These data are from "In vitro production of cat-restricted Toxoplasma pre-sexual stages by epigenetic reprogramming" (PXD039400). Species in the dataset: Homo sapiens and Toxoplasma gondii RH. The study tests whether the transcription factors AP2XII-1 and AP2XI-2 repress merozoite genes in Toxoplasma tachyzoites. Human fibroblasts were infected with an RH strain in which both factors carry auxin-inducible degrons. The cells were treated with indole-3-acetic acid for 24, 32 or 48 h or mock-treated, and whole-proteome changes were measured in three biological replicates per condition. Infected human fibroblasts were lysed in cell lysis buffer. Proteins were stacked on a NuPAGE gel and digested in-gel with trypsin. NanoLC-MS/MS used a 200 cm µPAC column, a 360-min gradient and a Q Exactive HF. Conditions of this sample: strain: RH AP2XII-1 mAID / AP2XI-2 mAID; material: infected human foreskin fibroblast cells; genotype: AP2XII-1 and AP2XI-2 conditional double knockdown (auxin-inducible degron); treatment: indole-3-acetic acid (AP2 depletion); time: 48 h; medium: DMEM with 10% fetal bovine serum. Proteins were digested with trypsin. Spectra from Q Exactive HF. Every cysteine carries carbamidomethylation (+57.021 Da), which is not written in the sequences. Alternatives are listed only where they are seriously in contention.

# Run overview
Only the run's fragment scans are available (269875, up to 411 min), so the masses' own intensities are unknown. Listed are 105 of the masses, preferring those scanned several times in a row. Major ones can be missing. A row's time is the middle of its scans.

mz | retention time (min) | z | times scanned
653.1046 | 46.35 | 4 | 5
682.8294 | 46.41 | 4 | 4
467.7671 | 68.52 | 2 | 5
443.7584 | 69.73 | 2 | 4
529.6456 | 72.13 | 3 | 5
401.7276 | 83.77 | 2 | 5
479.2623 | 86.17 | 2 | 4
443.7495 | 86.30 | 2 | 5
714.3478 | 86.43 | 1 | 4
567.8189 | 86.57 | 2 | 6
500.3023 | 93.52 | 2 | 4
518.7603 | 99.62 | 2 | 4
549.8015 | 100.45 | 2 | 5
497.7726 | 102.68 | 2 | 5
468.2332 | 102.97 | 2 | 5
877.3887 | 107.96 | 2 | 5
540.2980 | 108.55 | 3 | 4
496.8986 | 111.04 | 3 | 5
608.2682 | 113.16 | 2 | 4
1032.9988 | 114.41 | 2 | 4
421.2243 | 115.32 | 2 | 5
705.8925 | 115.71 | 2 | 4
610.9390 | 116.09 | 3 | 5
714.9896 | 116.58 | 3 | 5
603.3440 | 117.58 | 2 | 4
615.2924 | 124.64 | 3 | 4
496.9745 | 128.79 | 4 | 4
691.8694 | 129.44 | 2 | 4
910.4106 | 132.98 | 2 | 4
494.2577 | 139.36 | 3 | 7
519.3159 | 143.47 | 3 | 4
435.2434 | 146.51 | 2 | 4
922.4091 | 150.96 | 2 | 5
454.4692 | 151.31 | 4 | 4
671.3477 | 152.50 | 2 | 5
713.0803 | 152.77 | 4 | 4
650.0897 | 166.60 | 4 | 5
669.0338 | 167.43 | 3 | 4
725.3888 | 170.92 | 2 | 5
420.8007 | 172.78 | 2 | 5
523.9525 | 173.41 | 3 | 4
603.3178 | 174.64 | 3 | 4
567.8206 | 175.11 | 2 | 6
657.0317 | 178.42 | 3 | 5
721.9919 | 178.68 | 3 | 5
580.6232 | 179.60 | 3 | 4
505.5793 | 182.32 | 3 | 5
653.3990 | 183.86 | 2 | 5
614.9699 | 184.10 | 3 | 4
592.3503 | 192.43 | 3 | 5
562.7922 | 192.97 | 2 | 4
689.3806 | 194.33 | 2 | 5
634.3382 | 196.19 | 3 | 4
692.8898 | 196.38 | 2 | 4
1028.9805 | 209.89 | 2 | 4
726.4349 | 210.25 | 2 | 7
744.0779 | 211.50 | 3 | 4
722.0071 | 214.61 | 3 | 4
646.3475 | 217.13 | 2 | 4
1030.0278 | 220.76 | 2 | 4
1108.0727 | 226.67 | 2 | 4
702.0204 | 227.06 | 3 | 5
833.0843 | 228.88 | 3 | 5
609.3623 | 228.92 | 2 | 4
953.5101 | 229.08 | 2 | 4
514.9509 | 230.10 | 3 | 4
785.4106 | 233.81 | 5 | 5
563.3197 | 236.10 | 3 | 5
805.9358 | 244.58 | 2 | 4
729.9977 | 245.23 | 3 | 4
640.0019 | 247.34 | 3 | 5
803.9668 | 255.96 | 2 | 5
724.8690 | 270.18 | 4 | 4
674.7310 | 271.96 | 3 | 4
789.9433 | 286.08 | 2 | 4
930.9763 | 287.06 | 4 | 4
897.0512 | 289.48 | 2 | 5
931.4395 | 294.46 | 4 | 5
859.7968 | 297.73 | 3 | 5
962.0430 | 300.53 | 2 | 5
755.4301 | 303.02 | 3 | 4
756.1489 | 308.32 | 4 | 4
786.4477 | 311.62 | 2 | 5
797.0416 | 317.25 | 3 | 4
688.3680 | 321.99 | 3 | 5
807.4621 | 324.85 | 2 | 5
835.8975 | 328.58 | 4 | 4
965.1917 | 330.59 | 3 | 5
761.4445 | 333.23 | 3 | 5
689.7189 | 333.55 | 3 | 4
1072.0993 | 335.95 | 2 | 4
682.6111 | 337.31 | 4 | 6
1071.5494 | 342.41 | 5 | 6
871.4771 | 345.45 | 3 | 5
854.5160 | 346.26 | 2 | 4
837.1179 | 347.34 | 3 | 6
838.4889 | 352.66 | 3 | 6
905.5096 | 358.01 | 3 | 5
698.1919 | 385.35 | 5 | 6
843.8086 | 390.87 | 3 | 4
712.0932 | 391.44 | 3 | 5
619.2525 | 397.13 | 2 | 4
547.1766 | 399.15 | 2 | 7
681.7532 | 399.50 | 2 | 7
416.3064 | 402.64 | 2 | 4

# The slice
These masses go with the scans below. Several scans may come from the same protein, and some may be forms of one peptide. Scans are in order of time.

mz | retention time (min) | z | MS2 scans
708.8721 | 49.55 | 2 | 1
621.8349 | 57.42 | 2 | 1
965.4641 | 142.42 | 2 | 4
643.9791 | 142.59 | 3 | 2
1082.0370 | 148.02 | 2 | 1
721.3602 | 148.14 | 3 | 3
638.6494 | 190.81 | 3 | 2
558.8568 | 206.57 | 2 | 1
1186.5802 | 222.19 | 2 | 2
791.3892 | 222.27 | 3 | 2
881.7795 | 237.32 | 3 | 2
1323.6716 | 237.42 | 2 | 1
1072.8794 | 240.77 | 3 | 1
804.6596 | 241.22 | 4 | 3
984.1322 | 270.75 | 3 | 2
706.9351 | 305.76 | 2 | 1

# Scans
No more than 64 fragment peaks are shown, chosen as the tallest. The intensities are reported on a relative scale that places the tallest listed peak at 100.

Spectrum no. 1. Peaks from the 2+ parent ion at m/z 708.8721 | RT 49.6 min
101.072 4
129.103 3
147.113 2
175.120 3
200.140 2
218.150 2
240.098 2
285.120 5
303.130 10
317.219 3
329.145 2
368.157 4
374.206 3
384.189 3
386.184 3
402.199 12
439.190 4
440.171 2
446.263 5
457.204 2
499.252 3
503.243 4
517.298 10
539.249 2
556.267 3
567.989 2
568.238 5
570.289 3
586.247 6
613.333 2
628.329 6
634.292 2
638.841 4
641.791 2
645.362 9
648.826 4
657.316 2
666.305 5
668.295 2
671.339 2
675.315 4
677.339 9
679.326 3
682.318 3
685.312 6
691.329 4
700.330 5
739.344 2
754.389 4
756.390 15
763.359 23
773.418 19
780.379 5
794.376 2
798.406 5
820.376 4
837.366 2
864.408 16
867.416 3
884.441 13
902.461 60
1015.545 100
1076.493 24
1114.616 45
Candidates:
- SSQVIEQQAEVAK | 0.99
From: SAG-related sequence SRS22A (TGRH88_032100, A0A7J6K982, Toxoplasma gondii)
Peak annotations:
  147.113 y1
  218.150 y2
  317.219 y3
  446.263 y4
  517.298 y5
  645.362 y6
  773.418 y7
  902.461 y8
  1015.545 y9
  1114.616 y10
  303.130 b3
  402.199 b4
  129.103 y1-H2O
  200.140 y2-H2O
  628.329 y6-NH3
  756.390 y7-NH3
  884.441 y8-H2O
  613.333 y11-NH3(2+)
  285.120 b3-H2O
  384.189 b4-H2O
  374.206 a4
  329.145 internal-QAE
  457.204 internal-EQQA
  499.252 internal-IEQQ
  101.072 Imm-Q

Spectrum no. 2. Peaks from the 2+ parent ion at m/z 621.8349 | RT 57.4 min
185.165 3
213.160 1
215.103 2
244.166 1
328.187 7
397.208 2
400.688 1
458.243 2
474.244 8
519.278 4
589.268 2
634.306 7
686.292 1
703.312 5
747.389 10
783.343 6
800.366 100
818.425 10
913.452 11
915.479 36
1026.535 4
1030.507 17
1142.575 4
Candidates:
- VLDPALDSTSPK | 0.99
From: SAG-related sequence SRS22A (TGRH88_032100, A0A7J6K982, Toxoplasma gondii)
Peak annotations:
  244.166 y2
  519.278 y5
  634.306 y6
  747.389 y7
  818.425 y8
  915.479 y9
  458.243 y9(2+)
  1030.507 y10
  213.160 b2
  328.187 b3
  185.165 a2
  397.208 internal-LDPA

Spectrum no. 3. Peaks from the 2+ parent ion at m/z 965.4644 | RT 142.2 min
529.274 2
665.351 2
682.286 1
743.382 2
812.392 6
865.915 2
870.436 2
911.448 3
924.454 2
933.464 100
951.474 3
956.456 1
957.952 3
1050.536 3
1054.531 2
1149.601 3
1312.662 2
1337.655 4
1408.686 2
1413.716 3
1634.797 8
Candidates:
- [+42.0106]-M[+15.9949]YFTYVVRPGEAPEGR | 0.60
From: GAPM1a (BN1205_046950, B9PUL4, Toxoplasma gondii), if the peptide is right
Peak annotations:
  529.274 y5
  812.392 y8
  665.351 y12(2+)
  951.474 y9-NH3
  1050.536 y10-NH3
  1149.601 y11-NH3
  1312.662 y12-NH3
  1413.716 y13-NH3
  1054.531 b8-CH4SO
  1337.655 b11-CH4SO
  1408.686 b12-CH4SO
  933.464 prec-CH4SO(2+)
  956.456 prec-H2O(2+)

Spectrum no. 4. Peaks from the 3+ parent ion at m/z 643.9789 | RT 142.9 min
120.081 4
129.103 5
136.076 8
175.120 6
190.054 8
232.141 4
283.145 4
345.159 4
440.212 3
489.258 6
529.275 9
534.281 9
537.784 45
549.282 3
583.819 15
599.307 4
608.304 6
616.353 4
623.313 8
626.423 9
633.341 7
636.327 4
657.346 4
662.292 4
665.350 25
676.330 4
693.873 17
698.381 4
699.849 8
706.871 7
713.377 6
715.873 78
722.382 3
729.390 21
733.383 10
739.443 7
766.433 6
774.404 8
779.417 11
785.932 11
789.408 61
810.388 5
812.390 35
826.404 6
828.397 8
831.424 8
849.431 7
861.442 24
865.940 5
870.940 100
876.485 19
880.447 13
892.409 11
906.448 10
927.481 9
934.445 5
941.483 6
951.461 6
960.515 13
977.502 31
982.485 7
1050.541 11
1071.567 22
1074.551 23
Candidates:
- [+42.0106]-M[+15.9949]YFTYVVRPGEAPEGR | 0.99
From: GAPM1a (BN1205_046950, B9PUL4, Toxoplasma gondii)
Peak annotations:
  175.120 y1
  232.141 y2
  529.275 y5
  812.390 y8
  534.281 y10(2+)
  583.819 y11(2+)
  665.350 y12(2+)
  715.873 y13(2+)
  789.408 y14(2+)
  870.940 y15(2+)
  190.054 b1
  608.304 b9(2+)
  951.461 y9-NH3
  1050.541 y10-NH3
  706.871 y13-H2O(2+)
  120.081 Imm-F
  136.076 Imm-Y

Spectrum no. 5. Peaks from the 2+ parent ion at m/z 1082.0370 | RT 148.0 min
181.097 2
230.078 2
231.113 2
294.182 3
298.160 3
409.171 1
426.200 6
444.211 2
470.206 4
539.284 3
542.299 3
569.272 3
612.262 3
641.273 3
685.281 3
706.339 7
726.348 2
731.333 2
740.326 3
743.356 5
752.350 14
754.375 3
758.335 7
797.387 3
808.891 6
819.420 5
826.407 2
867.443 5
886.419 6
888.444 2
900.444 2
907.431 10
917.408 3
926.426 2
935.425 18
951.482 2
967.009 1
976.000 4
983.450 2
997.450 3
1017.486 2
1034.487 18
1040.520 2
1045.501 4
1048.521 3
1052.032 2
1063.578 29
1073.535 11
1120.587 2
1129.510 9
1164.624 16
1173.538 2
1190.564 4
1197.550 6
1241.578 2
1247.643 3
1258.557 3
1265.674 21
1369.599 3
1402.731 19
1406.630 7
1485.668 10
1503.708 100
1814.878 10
Candidates:
- FTVPTLPSEQQDLHVYCK at M+1 | 0.99
From: SAG-related sequence SRS22A (TGRH88_032100, A0A7J6K982, Toxoplasma gondii)
Peak annotations:
  470.206 y3
  569.272 y4
  706.339 y5
  819.420 y6
  1190.564 y9
  1406.630 y11
  1503.708 y12
  752.350 y12(2+)
  808.891 y13(2+)
  1814.878 y15
  797.387 b14(2+)
  917.408 y7-NH3
  1173.538 y9-NH3
  1485.668 y12-H2O
  743.356 y12-H2O(2+)
  231.113 b2-H2O
  685.281 internal-PSEQQD

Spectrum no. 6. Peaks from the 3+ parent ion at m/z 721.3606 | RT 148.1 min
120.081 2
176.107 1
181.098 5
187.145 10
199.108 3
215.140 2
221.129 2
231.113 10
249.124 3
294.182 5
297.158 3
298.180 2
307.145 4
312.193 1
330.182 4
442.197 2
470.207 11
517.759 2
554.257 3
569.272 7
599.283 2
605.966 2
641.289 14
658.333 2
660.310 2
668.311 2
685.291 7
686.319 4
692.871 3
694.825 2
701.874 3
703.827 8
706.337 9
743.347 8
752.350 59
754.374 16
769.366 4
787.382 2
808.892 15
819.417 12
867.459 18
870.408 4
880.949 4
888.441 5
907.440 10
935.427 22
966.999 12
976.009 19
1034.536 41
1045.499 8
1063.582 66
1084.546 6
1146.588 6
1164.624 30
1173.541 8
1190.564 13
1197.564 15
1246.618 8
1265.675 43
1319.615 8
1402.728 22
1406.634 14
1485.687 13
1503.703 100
Candidates:
- FTVPTLPSEQQDLHVYCK | 0.99
From: SAG-related sequence SRS22A (TGRH88_032100, A0A7J6K982, Toxoplasma gondii)
Peak annotations:
  307.145 y2
  470.207 y3
  569.272 y4
  706.337 y5
  819.417 y6
  1190.564 y9
  1319.615 y10
  660.310 y10(2+)
  1406.634 y11
  703.827 y11(2+)
  1503.703 y12
  752.350 y12(2+)
  808.892 y13(2+)
  249.124 b2
  1173.541 y9-NH3
  694.825 y11-H2O(2+)
  1485.687 y12-H2O
  743.347 y12-H2O(2+)
  231.113 b2-H2O
  330.182 b3-H2O
  221.129 a2
  181.098 internal-PT-H2O
  187.145 internal-TL-CO
  199.108 internal-PT
  215.140 internal-TL
  294.182 internal-PTL-H2O
  312.193 internal-PTL
  442.197 internal-PSEQ
  120.081 Imm-F

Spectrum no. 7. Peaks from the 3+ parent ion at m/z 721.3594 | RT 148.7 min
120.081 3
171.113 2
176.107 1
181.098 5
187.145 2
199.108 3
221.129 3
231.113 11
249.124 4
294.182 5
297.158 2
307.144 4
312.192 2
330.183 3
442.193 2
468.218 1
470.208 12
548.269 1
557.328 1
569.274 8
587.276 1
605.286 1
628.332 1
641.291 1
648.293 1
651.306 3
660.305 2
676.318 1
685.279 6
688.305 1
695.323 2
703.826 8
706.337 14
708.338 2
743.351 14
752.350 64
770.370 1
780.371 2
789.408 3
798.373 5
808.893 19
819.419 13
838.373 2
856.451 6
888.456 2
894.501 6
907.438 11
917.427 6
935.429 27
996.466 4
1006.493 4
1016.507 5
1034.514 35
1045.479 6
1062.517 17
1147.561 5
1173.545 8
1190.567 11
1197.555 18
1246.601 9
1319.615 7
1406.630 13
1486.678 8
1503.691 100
Same precursor as scan 6. Recurring here: scan 6's y9, y10, y10(2+), y11, y11(2+), y12, y12(2+) and y13(2+).
Candidates:
- FTVPTLPSEQQDLHVYCK | 0.99
From: SAG-related sequence SRS22A (TGRH88_032100, A0A7J6K982, Toxoplasma gondii)
Peak annotations:
  307.144 y2
  470.208 y3
  569.274 y4
  706.337 y5
  819.419 y6
  1062.517 y8
  1190.567 y9
  1319.615 y10
  660.305 y10(2+)
  1406.630 y11
  703.826 y11(2+)
  1503.691 y12
  752.350 y12(2+)
  808.893 y13(2+)
  249.124 b2
  917.427 y7-NH3
  1045.479 y8-NH3
  1173.545 y9-NH3
  587.276 y9-NH3(2+)
  651.306 y10-H2O(2+)
  1486.678 y12-NH3
  743.351 y12-H2O(2+)
  231.113 b2-H2O
  330.183 b3-H2O
  221.129 a2
  171.113 internal-PT-CO
  181.098 internal-PT-H2O
  199.108 internal-PT
  294.182 internal-PTL-H2O
  312.192 internal-PTL
  442.193 internal-PSEQ
  685.279 internal-PSEQQD
  120.081 Imm-F

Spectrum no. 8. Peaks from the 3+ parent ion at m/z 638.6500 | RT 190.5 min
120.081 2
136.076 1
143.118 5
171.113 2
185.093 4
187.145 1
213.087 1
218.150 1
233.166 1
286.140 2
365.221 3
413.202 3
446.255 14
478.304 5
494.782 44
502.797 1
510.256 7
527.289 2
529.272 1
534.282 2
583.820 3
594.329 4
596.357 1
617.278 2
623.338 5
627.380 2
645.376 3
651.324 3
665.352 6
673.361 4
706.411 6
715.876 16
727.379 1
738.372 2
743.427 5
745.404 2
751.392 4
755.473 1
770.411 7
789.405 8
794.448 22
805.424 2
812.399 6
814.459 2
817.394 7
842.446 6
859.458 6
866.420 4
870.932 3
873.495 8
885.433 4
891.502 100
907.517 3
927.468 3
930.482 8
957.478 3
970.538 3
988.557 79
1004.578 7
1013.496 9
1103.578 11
Relative to scan 4, the neutral mass is about 15.99 Da lighter. Shared peaks include that scan's y5, y8, y10(2+), y11(2+), y12(2+), y13(2+), y14(2+) and y15(2+).
Candidates:
- [+42.0106]-MYFTYVVRPGEAPEGR | 0.90
From: GAPM1a (BN1205_046950, B9PUL4, Toxoplasma gondii)
Peak annotations:
  529.272 y5
  812.399 y8
  534.282 y10(2+)
  583.820 y11(2+)
  665.352 y12(2+)
  715.876 y13(2+)
  789.405 y14(2+)
  870.932 y15(2+)
  120.081 Imm-F
  136.076 Imm-Y

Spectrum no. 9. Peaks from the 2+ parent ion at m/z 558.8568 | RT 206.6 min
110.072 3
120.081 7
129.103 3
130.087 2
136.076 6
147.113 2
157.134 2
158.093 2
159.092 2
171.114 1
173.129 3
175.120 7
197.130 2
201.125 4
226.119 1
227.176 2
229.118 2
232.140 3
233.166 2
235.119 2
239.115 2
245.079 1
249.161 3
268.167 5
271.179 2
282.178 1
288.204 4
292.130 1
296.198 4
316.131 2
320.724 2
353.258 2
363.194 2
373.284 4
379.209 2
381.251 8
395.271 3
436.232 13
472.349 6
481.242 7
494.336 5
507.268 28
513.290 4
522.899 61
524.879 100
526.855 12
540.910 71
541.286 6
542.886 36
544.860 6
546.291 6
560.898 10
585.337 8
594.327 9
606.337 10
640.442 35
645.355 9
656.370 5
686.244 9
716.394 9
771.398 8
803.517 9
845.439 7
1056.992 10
Candidates:
- LSLYPAVLLK | 0.90
From: General transcription factor IIH subunit 4 (TGVEG_214520, A0A125YZE6, Toxoplasma gondii)
Peak annotations:
  147.113 y1
  373.284 y3
  472.349 y4
  640.442 y6
  320.724 y6(2+)
  803.517 y7
  201.125 b2
  645.355 b6
  129.103 y1-H2O
  130.087 y1-NH3
  296.198 b3-H2O
  173.129 a2
  136.076 Imm-Y

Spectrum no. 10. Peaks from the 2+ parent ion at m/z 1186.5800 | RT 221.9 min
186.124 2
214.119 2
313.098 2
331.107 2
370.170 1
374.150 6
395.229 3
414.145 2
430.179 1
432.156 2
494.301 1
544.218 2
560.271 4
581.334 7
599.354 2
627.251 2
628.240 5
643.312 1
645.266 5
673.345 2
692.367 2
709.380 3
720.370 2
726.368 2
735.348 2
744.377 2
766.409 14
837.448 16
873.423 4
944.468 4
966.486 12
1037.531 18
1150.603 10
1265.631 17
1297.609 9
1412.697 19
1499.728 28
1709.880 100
Candidates:
- NVCSTTPLSFDIAEAGQSVTFK | 0.99
From: SAG-related sequence SRS22A (TGRH88_032100, A0A7J6K982, Toxoplasma gondii)
Peak annotations:
  395.229 y3
  494.301 y4
  581.334 y5
  709.380 y6
  766.409 y7
  837.448 y8
  966.486 y9
  1037.531 y10
  1150.603 y11
  1265.631 y12
  1412.697 y13
  1499.728 y14
  1709.880 y16
  214.119 b2
  374.150 b3
  873.423 b8
  692.367 y6-NH3
  544.218 b5-H2O
  645.266 b6-H2O
  186.124 a2
  560.271 internal-PLSFD

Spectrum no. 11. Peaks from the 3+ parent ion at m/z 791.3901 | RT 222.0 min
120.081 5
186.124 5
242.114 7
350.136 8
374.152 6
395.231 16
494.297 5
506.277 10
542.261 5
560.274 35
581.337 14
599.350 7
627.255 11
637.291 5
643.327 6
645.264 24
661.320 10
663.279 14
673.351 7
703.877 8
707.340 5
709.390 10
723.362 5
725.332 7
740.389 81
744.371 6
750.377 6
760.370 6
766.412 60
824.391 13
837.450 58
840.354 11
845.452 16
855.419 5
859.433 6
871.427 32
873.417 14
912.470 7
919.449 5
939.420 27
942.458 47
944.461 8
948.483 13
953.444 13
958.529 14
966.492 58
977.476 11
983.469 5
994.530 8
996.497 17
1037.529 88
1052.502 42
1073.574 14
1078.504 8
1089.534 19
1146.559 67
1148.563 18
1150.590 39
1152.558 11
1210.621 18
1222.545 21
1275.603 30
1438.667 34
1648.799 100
Same neutral mass as scan 10, at another charge and at about the same time. The peaks in common include that scan's y3, y4, y5, y6, y7, y8, y9 and y10.
Candidates:
- NVCSTTPLSFDIAEAGQSVTFK | 0.99
From: SAG-related sequence SRS22A (TGRH88_032100, A0A7J6K982, Toxoplasma gondii)
Peak annotations:
  395.231 y3
  494.297 y4
  581.337 y5
  709.390 y6
  766.412 y7
  837.450 y8
  966.492 y9
  1037.529 y10
  750.377 y14(2+)
  374.152 b3
  663.279 b6
  873.417 b8
  1222.545 b11
  948.483 y9-H2O
  645.264 b6-H2O
  186.124 a2
  350.136 internal-SFD
  560.274 internal-PLSFD
  120.081 Imm-F

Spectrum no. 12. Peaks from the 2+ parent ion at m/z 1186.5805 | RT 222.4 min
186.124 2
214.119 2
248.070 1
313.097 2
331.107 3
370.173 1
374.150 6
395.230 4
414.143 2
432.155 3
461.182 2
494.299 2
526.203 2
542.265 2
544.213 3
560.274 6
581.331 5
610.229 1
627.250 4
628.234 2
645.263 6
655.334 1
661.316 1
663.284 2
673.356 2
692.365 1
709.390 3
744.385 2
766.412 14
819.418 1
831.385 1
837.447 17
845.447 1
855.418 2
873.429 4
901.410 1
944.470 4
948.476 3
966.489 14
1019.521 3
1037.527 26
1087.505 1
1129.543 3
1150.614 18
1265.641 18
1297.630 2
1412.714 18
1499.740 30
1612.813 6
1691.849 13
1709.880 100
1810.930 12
Same precursor as scan 10. Shared peaks include scan 10's y8, y9, y10, y11, y12, y13, y14 and y16.
Candidates:
- NVCSTTPLSFDIAEAGQSVTFK | 0.99
From: SAG-related sequence SRS22A (TGRH88_032100, A0A7J6K982, Toxoplasma gondii)
Peak annotations:
  395.230 y3
  494.299 y4
  581.331 y5
  709.390 y6
  766.412 y7
  837.447 y8
  966.489 y9
  1037.527 y10
  1150.614 y11
  1265.641 y12
  1412.714 y13
  1499.740 y14
  1612.813 y15
  1709.880 y16
  1810.930 y17
  214.119 b2
  374.150 b3
  461.182 b4
  663.284 b6
  692.365 y6-NH3
  948.476 y9-H2O
  1019.521 y10-H2O
  645.263 b6-H2O
  186.124 a2
  248.070 internal-CS
  560.274 internal-PLSFD
  673.356 internal-PLSFDI

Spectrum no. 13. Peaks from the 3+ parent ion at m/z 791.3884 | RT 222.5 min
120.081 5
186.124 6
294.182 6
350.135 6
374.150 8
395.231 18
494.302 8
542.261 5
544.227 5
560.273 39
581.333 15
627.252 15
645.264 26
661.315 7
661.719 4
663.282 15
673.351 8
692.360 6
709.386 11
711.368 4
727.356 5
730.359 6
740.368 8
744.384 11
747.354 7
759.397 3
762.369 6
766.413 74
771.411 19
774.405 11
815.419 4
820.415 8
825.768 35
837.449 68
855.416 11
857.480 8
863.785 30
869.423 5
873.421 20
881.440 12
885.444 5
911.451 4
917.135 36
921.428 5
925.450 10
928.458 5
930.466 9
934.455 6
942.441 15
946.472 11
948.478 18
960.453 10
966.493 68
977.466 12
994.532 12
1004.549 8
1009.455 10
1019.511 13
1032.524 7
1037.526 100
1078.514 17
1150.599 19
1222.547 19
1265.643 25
The same neutral mass as scan 10, in a different charge state. Recurring here: that scan's y5, y6, y7, y8, y9, y10, y11 and y12.
Candidates:
- NVCSTTPLSFDIAEAGQSVTFK | 0.99
From: SAG-related sequence SRS22A (TGRH88_032100, A0A7J6K982, Toxoplasma gondii)
Peak annotations:
  294.182 y2
  395.231 y3
  494.302 y4
  581.333 y5
  709.386 y6
  766.413 y7
  837.449 y8
  966.493 y9
  1037.526 y10
  1150.599 y11
  1265.643 y12
  374.150 b3
  663.282 b6
  873.421 b8
  960.453 b9
  1222.547 b11
  692.360 y6-NH3
  820.415 y8-NH3
  948.478 y9-H2O
  1019.511 y10-H2O
  544.227 b5-H2O
  645.264 b6-H2O
  855.416 b8-H2O
  942.441 b9-H2O
  186.124 a2
  350.135 internal-SFD
  560.273 internal-PLSFD
  120.081 Imm-F

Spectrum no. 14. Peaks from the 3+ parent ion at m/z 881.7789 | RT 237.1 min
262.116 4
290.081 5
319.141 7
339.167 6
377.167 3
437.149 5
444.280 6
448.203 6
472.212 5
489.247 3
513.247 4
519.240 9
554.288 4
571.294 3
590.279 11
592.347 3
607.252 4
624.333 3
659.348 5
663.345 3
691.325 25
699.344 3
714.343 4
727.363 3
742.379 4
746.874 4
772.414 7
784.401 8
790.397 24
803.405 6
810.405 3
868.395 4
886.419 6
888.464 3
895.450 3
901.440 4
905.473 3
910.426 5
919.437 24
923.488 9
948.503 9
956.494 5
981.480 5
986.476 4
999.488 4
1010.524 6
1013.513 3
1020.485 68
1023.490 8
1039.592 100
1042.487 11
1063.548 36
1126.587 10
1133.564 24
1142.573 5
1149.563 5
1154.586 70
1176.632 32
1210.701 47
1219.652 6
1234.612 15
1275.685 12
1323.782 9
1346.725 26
Candidates:
- GSSPVTIHDFLPSATLTEVTAAADDK | 0.90
From: SAG-related sequence SRS22A (TGRH88_032100, A0A7J6K982, Toxoplasma gondii)
Peak annotations:
  377.167 y3
  448.203 y4
  519.240 y5
  590.279 y6
  691.325 y7
  790.397 y8
  919.437 y9
  1020.485 y10
  1133.564 y11
  1234.612 y12
  1154.586 b11
  624.333 b7-H2O
  1023.490 b10-H2O
  746.874 b15-H2O(2+)
  1126.587 a11
  513.247 internal-IHDF
  663.345 internal-PVTIHD

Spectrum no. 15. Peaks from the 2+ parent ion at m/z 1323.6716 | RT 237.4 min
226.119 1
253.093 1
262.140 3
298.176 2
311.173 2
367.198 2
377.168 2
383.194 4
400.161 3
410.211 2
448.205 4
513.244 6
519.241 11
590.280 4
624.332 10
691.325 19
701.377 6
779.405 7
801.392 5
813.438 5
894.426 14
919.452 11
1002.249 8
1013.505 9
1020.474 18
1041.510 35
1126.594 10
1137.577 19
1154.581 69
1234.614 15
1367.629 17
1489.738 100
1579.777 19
Candidates:
- GSSPVTIHDFLPSATLTEVTAAADDK at M+3 | 0.99
From: SAG-related sequence SRS22A (TGRH88_032100, A0A7J6K982, Toxoplasma gondii)
Peak annotations:
  262.140 y2
  377.168 y3
  448.205 y4
  519.241 y5
  590.280 y6
  691.325 y7
  919.452 y9
  1020.474 y10
  1234.614 y12
  1489.738 y15
  779.405 b8
  894.426 b9
  1041.510 b10
  1154.581 b11
  410.211 b5-H2O
  624.332 b7-H2O
  1013.505 a10
  1126.594 a11
  253.093 internal-HD
  298.176 internal-PVT
  400.161 internal-HDF
  513.244 internal-IHDF

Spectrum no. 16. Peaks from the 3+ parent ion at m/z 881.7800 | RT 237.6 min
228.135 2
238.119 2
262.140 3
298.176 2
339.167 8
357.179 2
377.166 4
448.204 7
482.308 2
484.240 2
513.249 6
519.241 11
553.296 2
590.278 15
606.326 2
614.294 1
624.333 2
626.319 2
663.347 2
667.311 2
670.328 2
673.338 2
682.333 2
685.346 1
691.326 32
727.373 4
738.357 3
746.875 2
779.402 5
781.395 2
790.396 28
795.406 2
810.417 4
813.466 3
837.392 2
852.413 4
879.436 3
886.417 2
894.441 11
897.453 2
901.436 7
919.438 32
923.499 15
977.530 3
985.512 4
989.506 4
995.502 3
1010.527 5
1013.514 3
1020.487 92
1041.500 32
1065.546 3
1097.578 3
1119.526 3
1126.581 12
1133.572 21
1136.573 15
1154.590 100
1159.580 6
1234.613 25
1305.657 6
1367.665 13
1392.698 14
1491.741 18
Same precursor as scan 14. Recurring here: scan 14's y5, y6, y7, y8, y9, y10, y11 and y12.
Candidates:
- GSSPVTIHDFLPSATLTEVTAAADDK | 0.99
From: SAG-related sequence SRS22A (TGRH88_032100, A0A7J6K982, Toxoplasma gondii)
Peak annotations:
  262.140 y2
  377.166 y3
  448.204 y4
  519.241 y5
  590.278 y6
  691.326 y7
  790.396 y8
  919.438 y9
  1020.487 y10
  1133.572 y11
  1234.613 y12
  1305.657 y13
  1392.698 y14
  779.402 b8
  894.441 b9
  1041.500 b10
  1154.590 b11
  626.319 b12(2+)
  901.436 y9-H2O
  624.333 b7-H2O
  1136.573 b11-H2O
  746.875 b15-H2O(2+)
  298.176 internal-PVT
  357.179 internal-PSAT
  513.249 internal-IHDF
  663.347 internal-PVTIHD

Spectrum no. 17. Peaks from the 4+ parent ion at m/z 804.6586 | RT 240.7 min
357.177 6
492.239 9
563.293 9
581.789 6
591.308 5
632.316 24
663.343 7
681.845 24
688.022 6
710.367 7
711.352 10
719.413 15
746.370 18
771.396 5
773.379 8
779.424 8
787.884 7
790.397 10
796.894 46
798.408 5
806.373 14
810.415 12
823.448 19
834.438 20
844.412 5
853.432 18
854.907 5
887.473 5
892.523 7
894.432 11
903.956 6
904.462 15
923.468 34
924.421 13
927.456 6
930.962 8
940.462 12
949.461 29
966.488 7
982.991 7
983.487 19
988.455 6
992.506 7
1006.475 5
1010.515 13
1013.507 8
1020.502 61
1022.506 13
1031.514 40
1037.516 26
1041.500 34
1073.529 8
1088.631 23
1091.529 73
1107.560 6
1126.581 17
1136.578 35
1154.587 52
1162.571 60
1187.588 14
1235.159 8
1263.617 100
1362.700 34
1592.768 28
Compared with scan 16, this peptide measures about 572.29 Da heavier. Recurring here: scan 16's b9, b10 and b11. Moved by the same mass: that scan's y2 to 834.438 (y7 here), y3 to 949.461 (y8 here), y4 to 1020.502 (y9 here), y5 to 1091.529 (y10 here), y6 to 1162.571 (y11 here).
Candidates:
- GSSPVTIHDFLPSATLTEVTAAADDKVSETR | 0.99
From: SAG-related sequence SRS22A (TGRH88_032100, A0A7J6K982, Toxoplasma gondii)
Peak annotations:
  492.239 y4
  591.308 y5
  719.413 y6
  834.438 y7
  949.461 y8
  1020.502 y9
  1091.529 y10
  1162.571 y11
  581.789 y11(2+)
  1263.617 y12
  632.316 y12(2+)
  1362.700 y13
  681.845 y13(2+)
  746.370 y14(2+)
  1592.768 y15
  796.894 y15(2+)
  853.432 y16(2+)
  903.956 y17(2+)
  982.991 y19(2+)
  1031.514 y20(2+)
  688.022 y20(3+)
  790.397 y30(4+)
  894.432 b9
  1041.500 b10
  1154.587 b11
  927.456 b18(2+)
  1073.529 y10-H2O
  787.884 y15-H2O(2+)
  930.962 y18-NH3(2+)
  1022.506 y20-H2O(2+)
  1136.578 b11-H2O
  1013.507 a10
  357.177 internal-PSAT
  663.343 internal-PVTIHD

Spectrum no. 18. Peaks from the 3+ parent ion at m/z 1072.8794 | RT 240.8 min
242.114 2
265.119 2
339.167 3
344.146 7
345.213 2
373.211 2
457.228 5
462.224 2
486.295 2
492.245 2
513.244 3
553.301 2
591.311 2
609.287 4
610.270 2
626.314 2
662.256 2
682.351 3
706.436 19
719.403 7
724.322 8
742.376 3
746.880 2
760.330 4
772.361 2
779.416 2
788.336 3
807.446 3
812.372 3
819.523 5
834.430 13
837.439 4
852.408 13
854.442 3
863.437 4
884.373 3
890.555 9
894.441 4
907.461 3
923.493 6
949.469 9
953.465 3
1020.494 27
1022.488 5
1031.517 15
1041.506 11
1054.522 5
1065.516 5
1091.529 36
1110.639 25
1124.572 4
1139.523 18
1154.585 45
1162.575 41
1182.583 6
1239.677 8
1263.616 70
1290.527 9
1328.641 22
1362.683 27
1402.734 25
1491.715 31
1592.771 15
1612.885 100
Candidates:
- GSSPVTIHDFLPSATLTEVTAAADDKVSETR at M+1 | 0.99
From: SAG-related sequence SRS22A (TGRH88_032100, A0A7J6K982, Toxoplasma gondii)
Peak annotations:
  492.245 y4
  591.311 y5
  719.403 y6
  834.430 y7
  949.469 y8
  1020.494 y9
  1091.529 y10
  1162.575 y11
  1263.616 y12
  1362.683 y13
  1491.715 y14
  1592.771 y15
  1031.517 y20(2+)
  779.416 b8
  894.441 b9
  1041.506 b10
  1154.585 b11
  626.314 b12(2+)
  746.880 b15-H2O(2+)
  1182.583 b24-H2O(2+)
  373.211 internal-SATL
  513.244 internal-IHDF

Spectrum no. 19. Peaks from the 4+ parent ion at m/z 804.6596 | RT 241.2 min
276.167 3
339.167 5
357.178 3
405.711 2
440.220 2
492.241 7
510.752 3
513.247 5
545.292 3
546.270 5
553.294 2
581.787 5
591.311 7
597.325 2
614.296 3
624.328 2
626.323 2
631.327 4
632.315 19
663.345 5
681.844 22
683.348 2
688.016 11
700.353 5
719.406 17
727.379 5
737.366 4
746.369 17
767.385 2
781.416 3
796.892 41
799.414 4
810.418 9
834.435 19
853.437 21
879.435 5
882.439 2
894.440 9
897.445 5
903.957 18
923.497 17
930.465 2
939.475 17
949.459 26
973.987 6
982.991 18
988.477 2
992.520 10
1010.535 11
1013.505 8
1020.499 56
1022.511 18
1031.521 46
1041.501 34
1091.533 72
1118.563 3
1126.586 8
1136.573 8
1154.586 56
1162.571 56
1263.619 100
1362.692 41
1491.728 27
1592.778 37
Same precursor as scan 17. Shared peaks include scan 17's y14(2+), y15, y15(2+), y16(2+), y17(2+), y19(2+), y20(2+) and y20(3+).
Candidates:
- GSSPVTIHDFLPSATLTEVTAAADDKVSETR | 0.99
From: SAG-related sequence SRS22A (TGRH88_032100, A0A7J6K982, Toxoplasma gondii)
Peak annotations:
  276.167 y2
  492.241 y4
  591.311 y5
  719.406 y6
  834.435 y7
  949.459 y8
  1020.499 y9
  510.752 y9(2+)
  1091.533 y10
  546.270 y10(2+)
  1162.571 y11
  581.787 y11(2+)
  1263.619 y12
  632.315 y12(2+)
  1362.692 y13
  681.844 y13(2+)
  1491.728 y14
  746.369 y14(2+)
  1592.778 y15
  796.892 y15(2+)
  853.437 y16(2+)
  903.957 y17(2+)
  939.475 y18(2+)
  982.991 y19(2+)
  1031.521 y20(2+)
  688.016 y20(3+)
  894.440 b9
  1041.501 b10
  1154.586 b11
  626.323 b12(2+)
  737.366 y14-H2O(2+)
  930.465 y18-H2O(2+)
  973.987 y19-H2O(2+)
  1022.511 y20-H2O(2+)
  1136.573 b11-H2O
  1013.505 a10
  1126.586 a11
  357.178 internal-PSAT
  513.247 internal-IHDF
  663.345 internal-PVTIHD

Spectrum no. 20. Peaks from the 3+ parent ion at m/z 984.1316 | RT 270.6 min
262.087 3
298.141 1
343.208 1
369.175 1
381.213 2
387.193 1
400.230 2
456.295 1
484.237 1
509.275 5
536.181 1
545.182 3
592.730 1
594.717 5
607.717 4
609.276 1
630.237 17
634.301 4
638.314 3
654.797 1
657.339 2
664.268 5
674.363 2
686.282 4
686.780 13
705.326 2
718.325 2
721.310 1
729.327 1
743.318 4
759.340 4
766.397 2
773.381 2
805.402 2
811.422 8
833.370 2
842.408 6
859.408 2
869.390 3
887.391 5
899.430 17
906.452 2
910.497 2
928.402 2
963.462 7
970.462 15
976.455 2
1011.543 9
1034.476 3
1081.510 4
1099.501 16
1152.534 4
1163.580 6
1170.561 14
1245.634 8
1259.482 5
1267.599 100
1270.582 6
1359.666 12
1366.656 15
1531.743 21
Candidates:
- [-17.0265]-QTPGM[+15.9949]KSPEEQLVCVPPQEAFPNDPR | 0.60
From: Protein TASOR (TASOR, Q9UK61, Homo sapiens), if the peptide is right
Peak annotations:
  387.193 y3
  1170.561 y10
  1267.599 y11
  634.301 y11(2+)
  1366.656 y12
  729.327 b7
  928.402 y8-NH3
  1152.534 y10-H2O
  654.797 b12-NH3(2+)
  833.370 b15-H2O(2+)

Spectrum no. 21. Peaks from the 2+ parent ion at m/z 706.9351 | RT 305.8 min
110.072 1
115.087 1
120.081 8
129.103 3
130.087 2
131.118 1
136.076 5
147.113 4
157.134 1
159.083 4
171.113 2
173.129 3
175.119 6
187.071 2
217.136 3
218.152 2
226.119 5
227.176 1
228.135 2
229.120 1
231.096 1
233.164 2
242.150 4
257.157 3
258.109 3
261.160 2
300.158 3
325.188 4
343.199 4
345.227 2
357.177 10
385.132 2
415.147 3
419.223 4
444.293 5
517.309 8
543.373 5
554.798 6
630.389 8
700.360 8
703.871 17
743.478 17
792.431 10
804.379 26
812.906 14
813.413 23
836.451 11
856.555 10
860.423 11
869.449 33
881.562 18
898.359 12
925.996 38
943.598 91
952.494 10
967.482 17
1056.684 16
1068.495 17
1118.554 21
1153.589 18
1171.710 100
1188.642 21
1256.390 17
Candidates:
- LQDISLLLSALAR | 0.90
From: RAP domain-containing protein (TGVEG_260840, V4Z9Y9, Toxoplasma gondii)
Peak annotations:
  175.119 y1
  517.309 y5
  630.389 y6
  743.478 y7
  856.555 y8
  943.598 y9
  1056.684 y10
  1171.710 y11
  242.150 b2
  357.177 b3
  343.199 internal-SALA

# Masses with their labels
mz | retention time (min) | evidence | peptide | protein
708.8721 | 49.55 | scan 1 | SSQVIEQQAEVAK | SAG-related sequence SRS22A (A0A7J6K982)
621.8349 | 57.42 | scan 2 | VLDPALDSTSPK | SAG-related sequence SRS22A (A0A7J6K982)
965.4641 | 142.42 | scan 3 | [+42.0106]-M[+15.9949]YFTYVVRPGEAPEGR (uncertain) | GAPM1a (B9PUL4), if the peptide is right
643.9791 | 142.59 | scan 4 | [+42.0106]-M[+15.9949]YFTYVVRPGEAPEGR | GAPM1a (B9PUL4)
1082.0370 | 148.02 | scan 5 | FTVPTLPSEQQDLHVYCK at M+1 | SAG-related sequence SRS22A (A0A7J6K982)
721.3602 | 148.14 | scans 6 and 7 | FTVPTLPSEQQDLHVYCK | SAG-related sequence SRS22A (A0A7J6K982)
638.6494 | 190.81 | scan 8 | [+42.0106]-MYFTYVVRPGEAPEGR | GAPM1a (B9PUL4)
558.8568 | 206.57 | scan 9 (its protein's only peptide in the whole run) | LSLYPAVLLK | General transcription factor IIH subunit 4 (A0A125YZE6) (rests on one peptide)
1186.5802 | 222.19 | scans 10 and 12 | NVCSTTPLSFDIAEAGQSVTFK | SAG-related sequence SRS22A (A0A7J6K982)
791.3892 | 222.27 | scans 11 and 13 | NVCSTTPLSFDIAEAGQSVTFK | SAG-related sequence SRS22A (A0A7J6K982)
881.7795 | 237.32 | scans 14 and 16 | GSSPVTIHDFLPSATLTEVTAAADDK | SAG-related sequence SRS22A (A0A7J6K982)
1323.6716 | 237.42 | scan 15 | GSSPVTIHDFLPSATLTEVTAAADDK at M+3 | SAG-related sequence SRS22A (A0A7J6K982)
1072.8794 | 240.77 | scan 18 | GSSPVTIHDFLPSATLTEVTAAADDKVSETR at M+1 | SAG-related sequence SRS22A (A0A7J6K982)
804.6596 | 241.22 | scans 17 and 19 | GSSPVTIHDFLPSATLTEVTAAADDKVSETR | SAG-related sequence SRS22A (A0A7J6K982)
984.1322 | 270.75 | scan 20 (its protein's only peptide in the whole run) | [-17.0265]-QTPGM[+15.9949]KSPEEQLVCVPPQEAFPNDPR (uncertain) | TASOR, if the peptide is right (rests on one peptide)
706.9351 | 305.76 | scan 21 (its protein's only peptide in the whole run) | LQDISLLLSALAR | RAP domain-containing protein (V4Z9Y9) (rests on one peptide)

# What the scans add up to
- Scans 1, 2, 5, 6, 7, 10, 11, 12, 13, 14, 15, 16, 17, 18 and 19: 6 peptides of SAG-related sequence SRS22A (TGRH88_032100, A0A7J6K982, Toxoplasma gondii). These scans cover residues 28-62, 69-80, 84-114 and 130-147 of its 194 residues.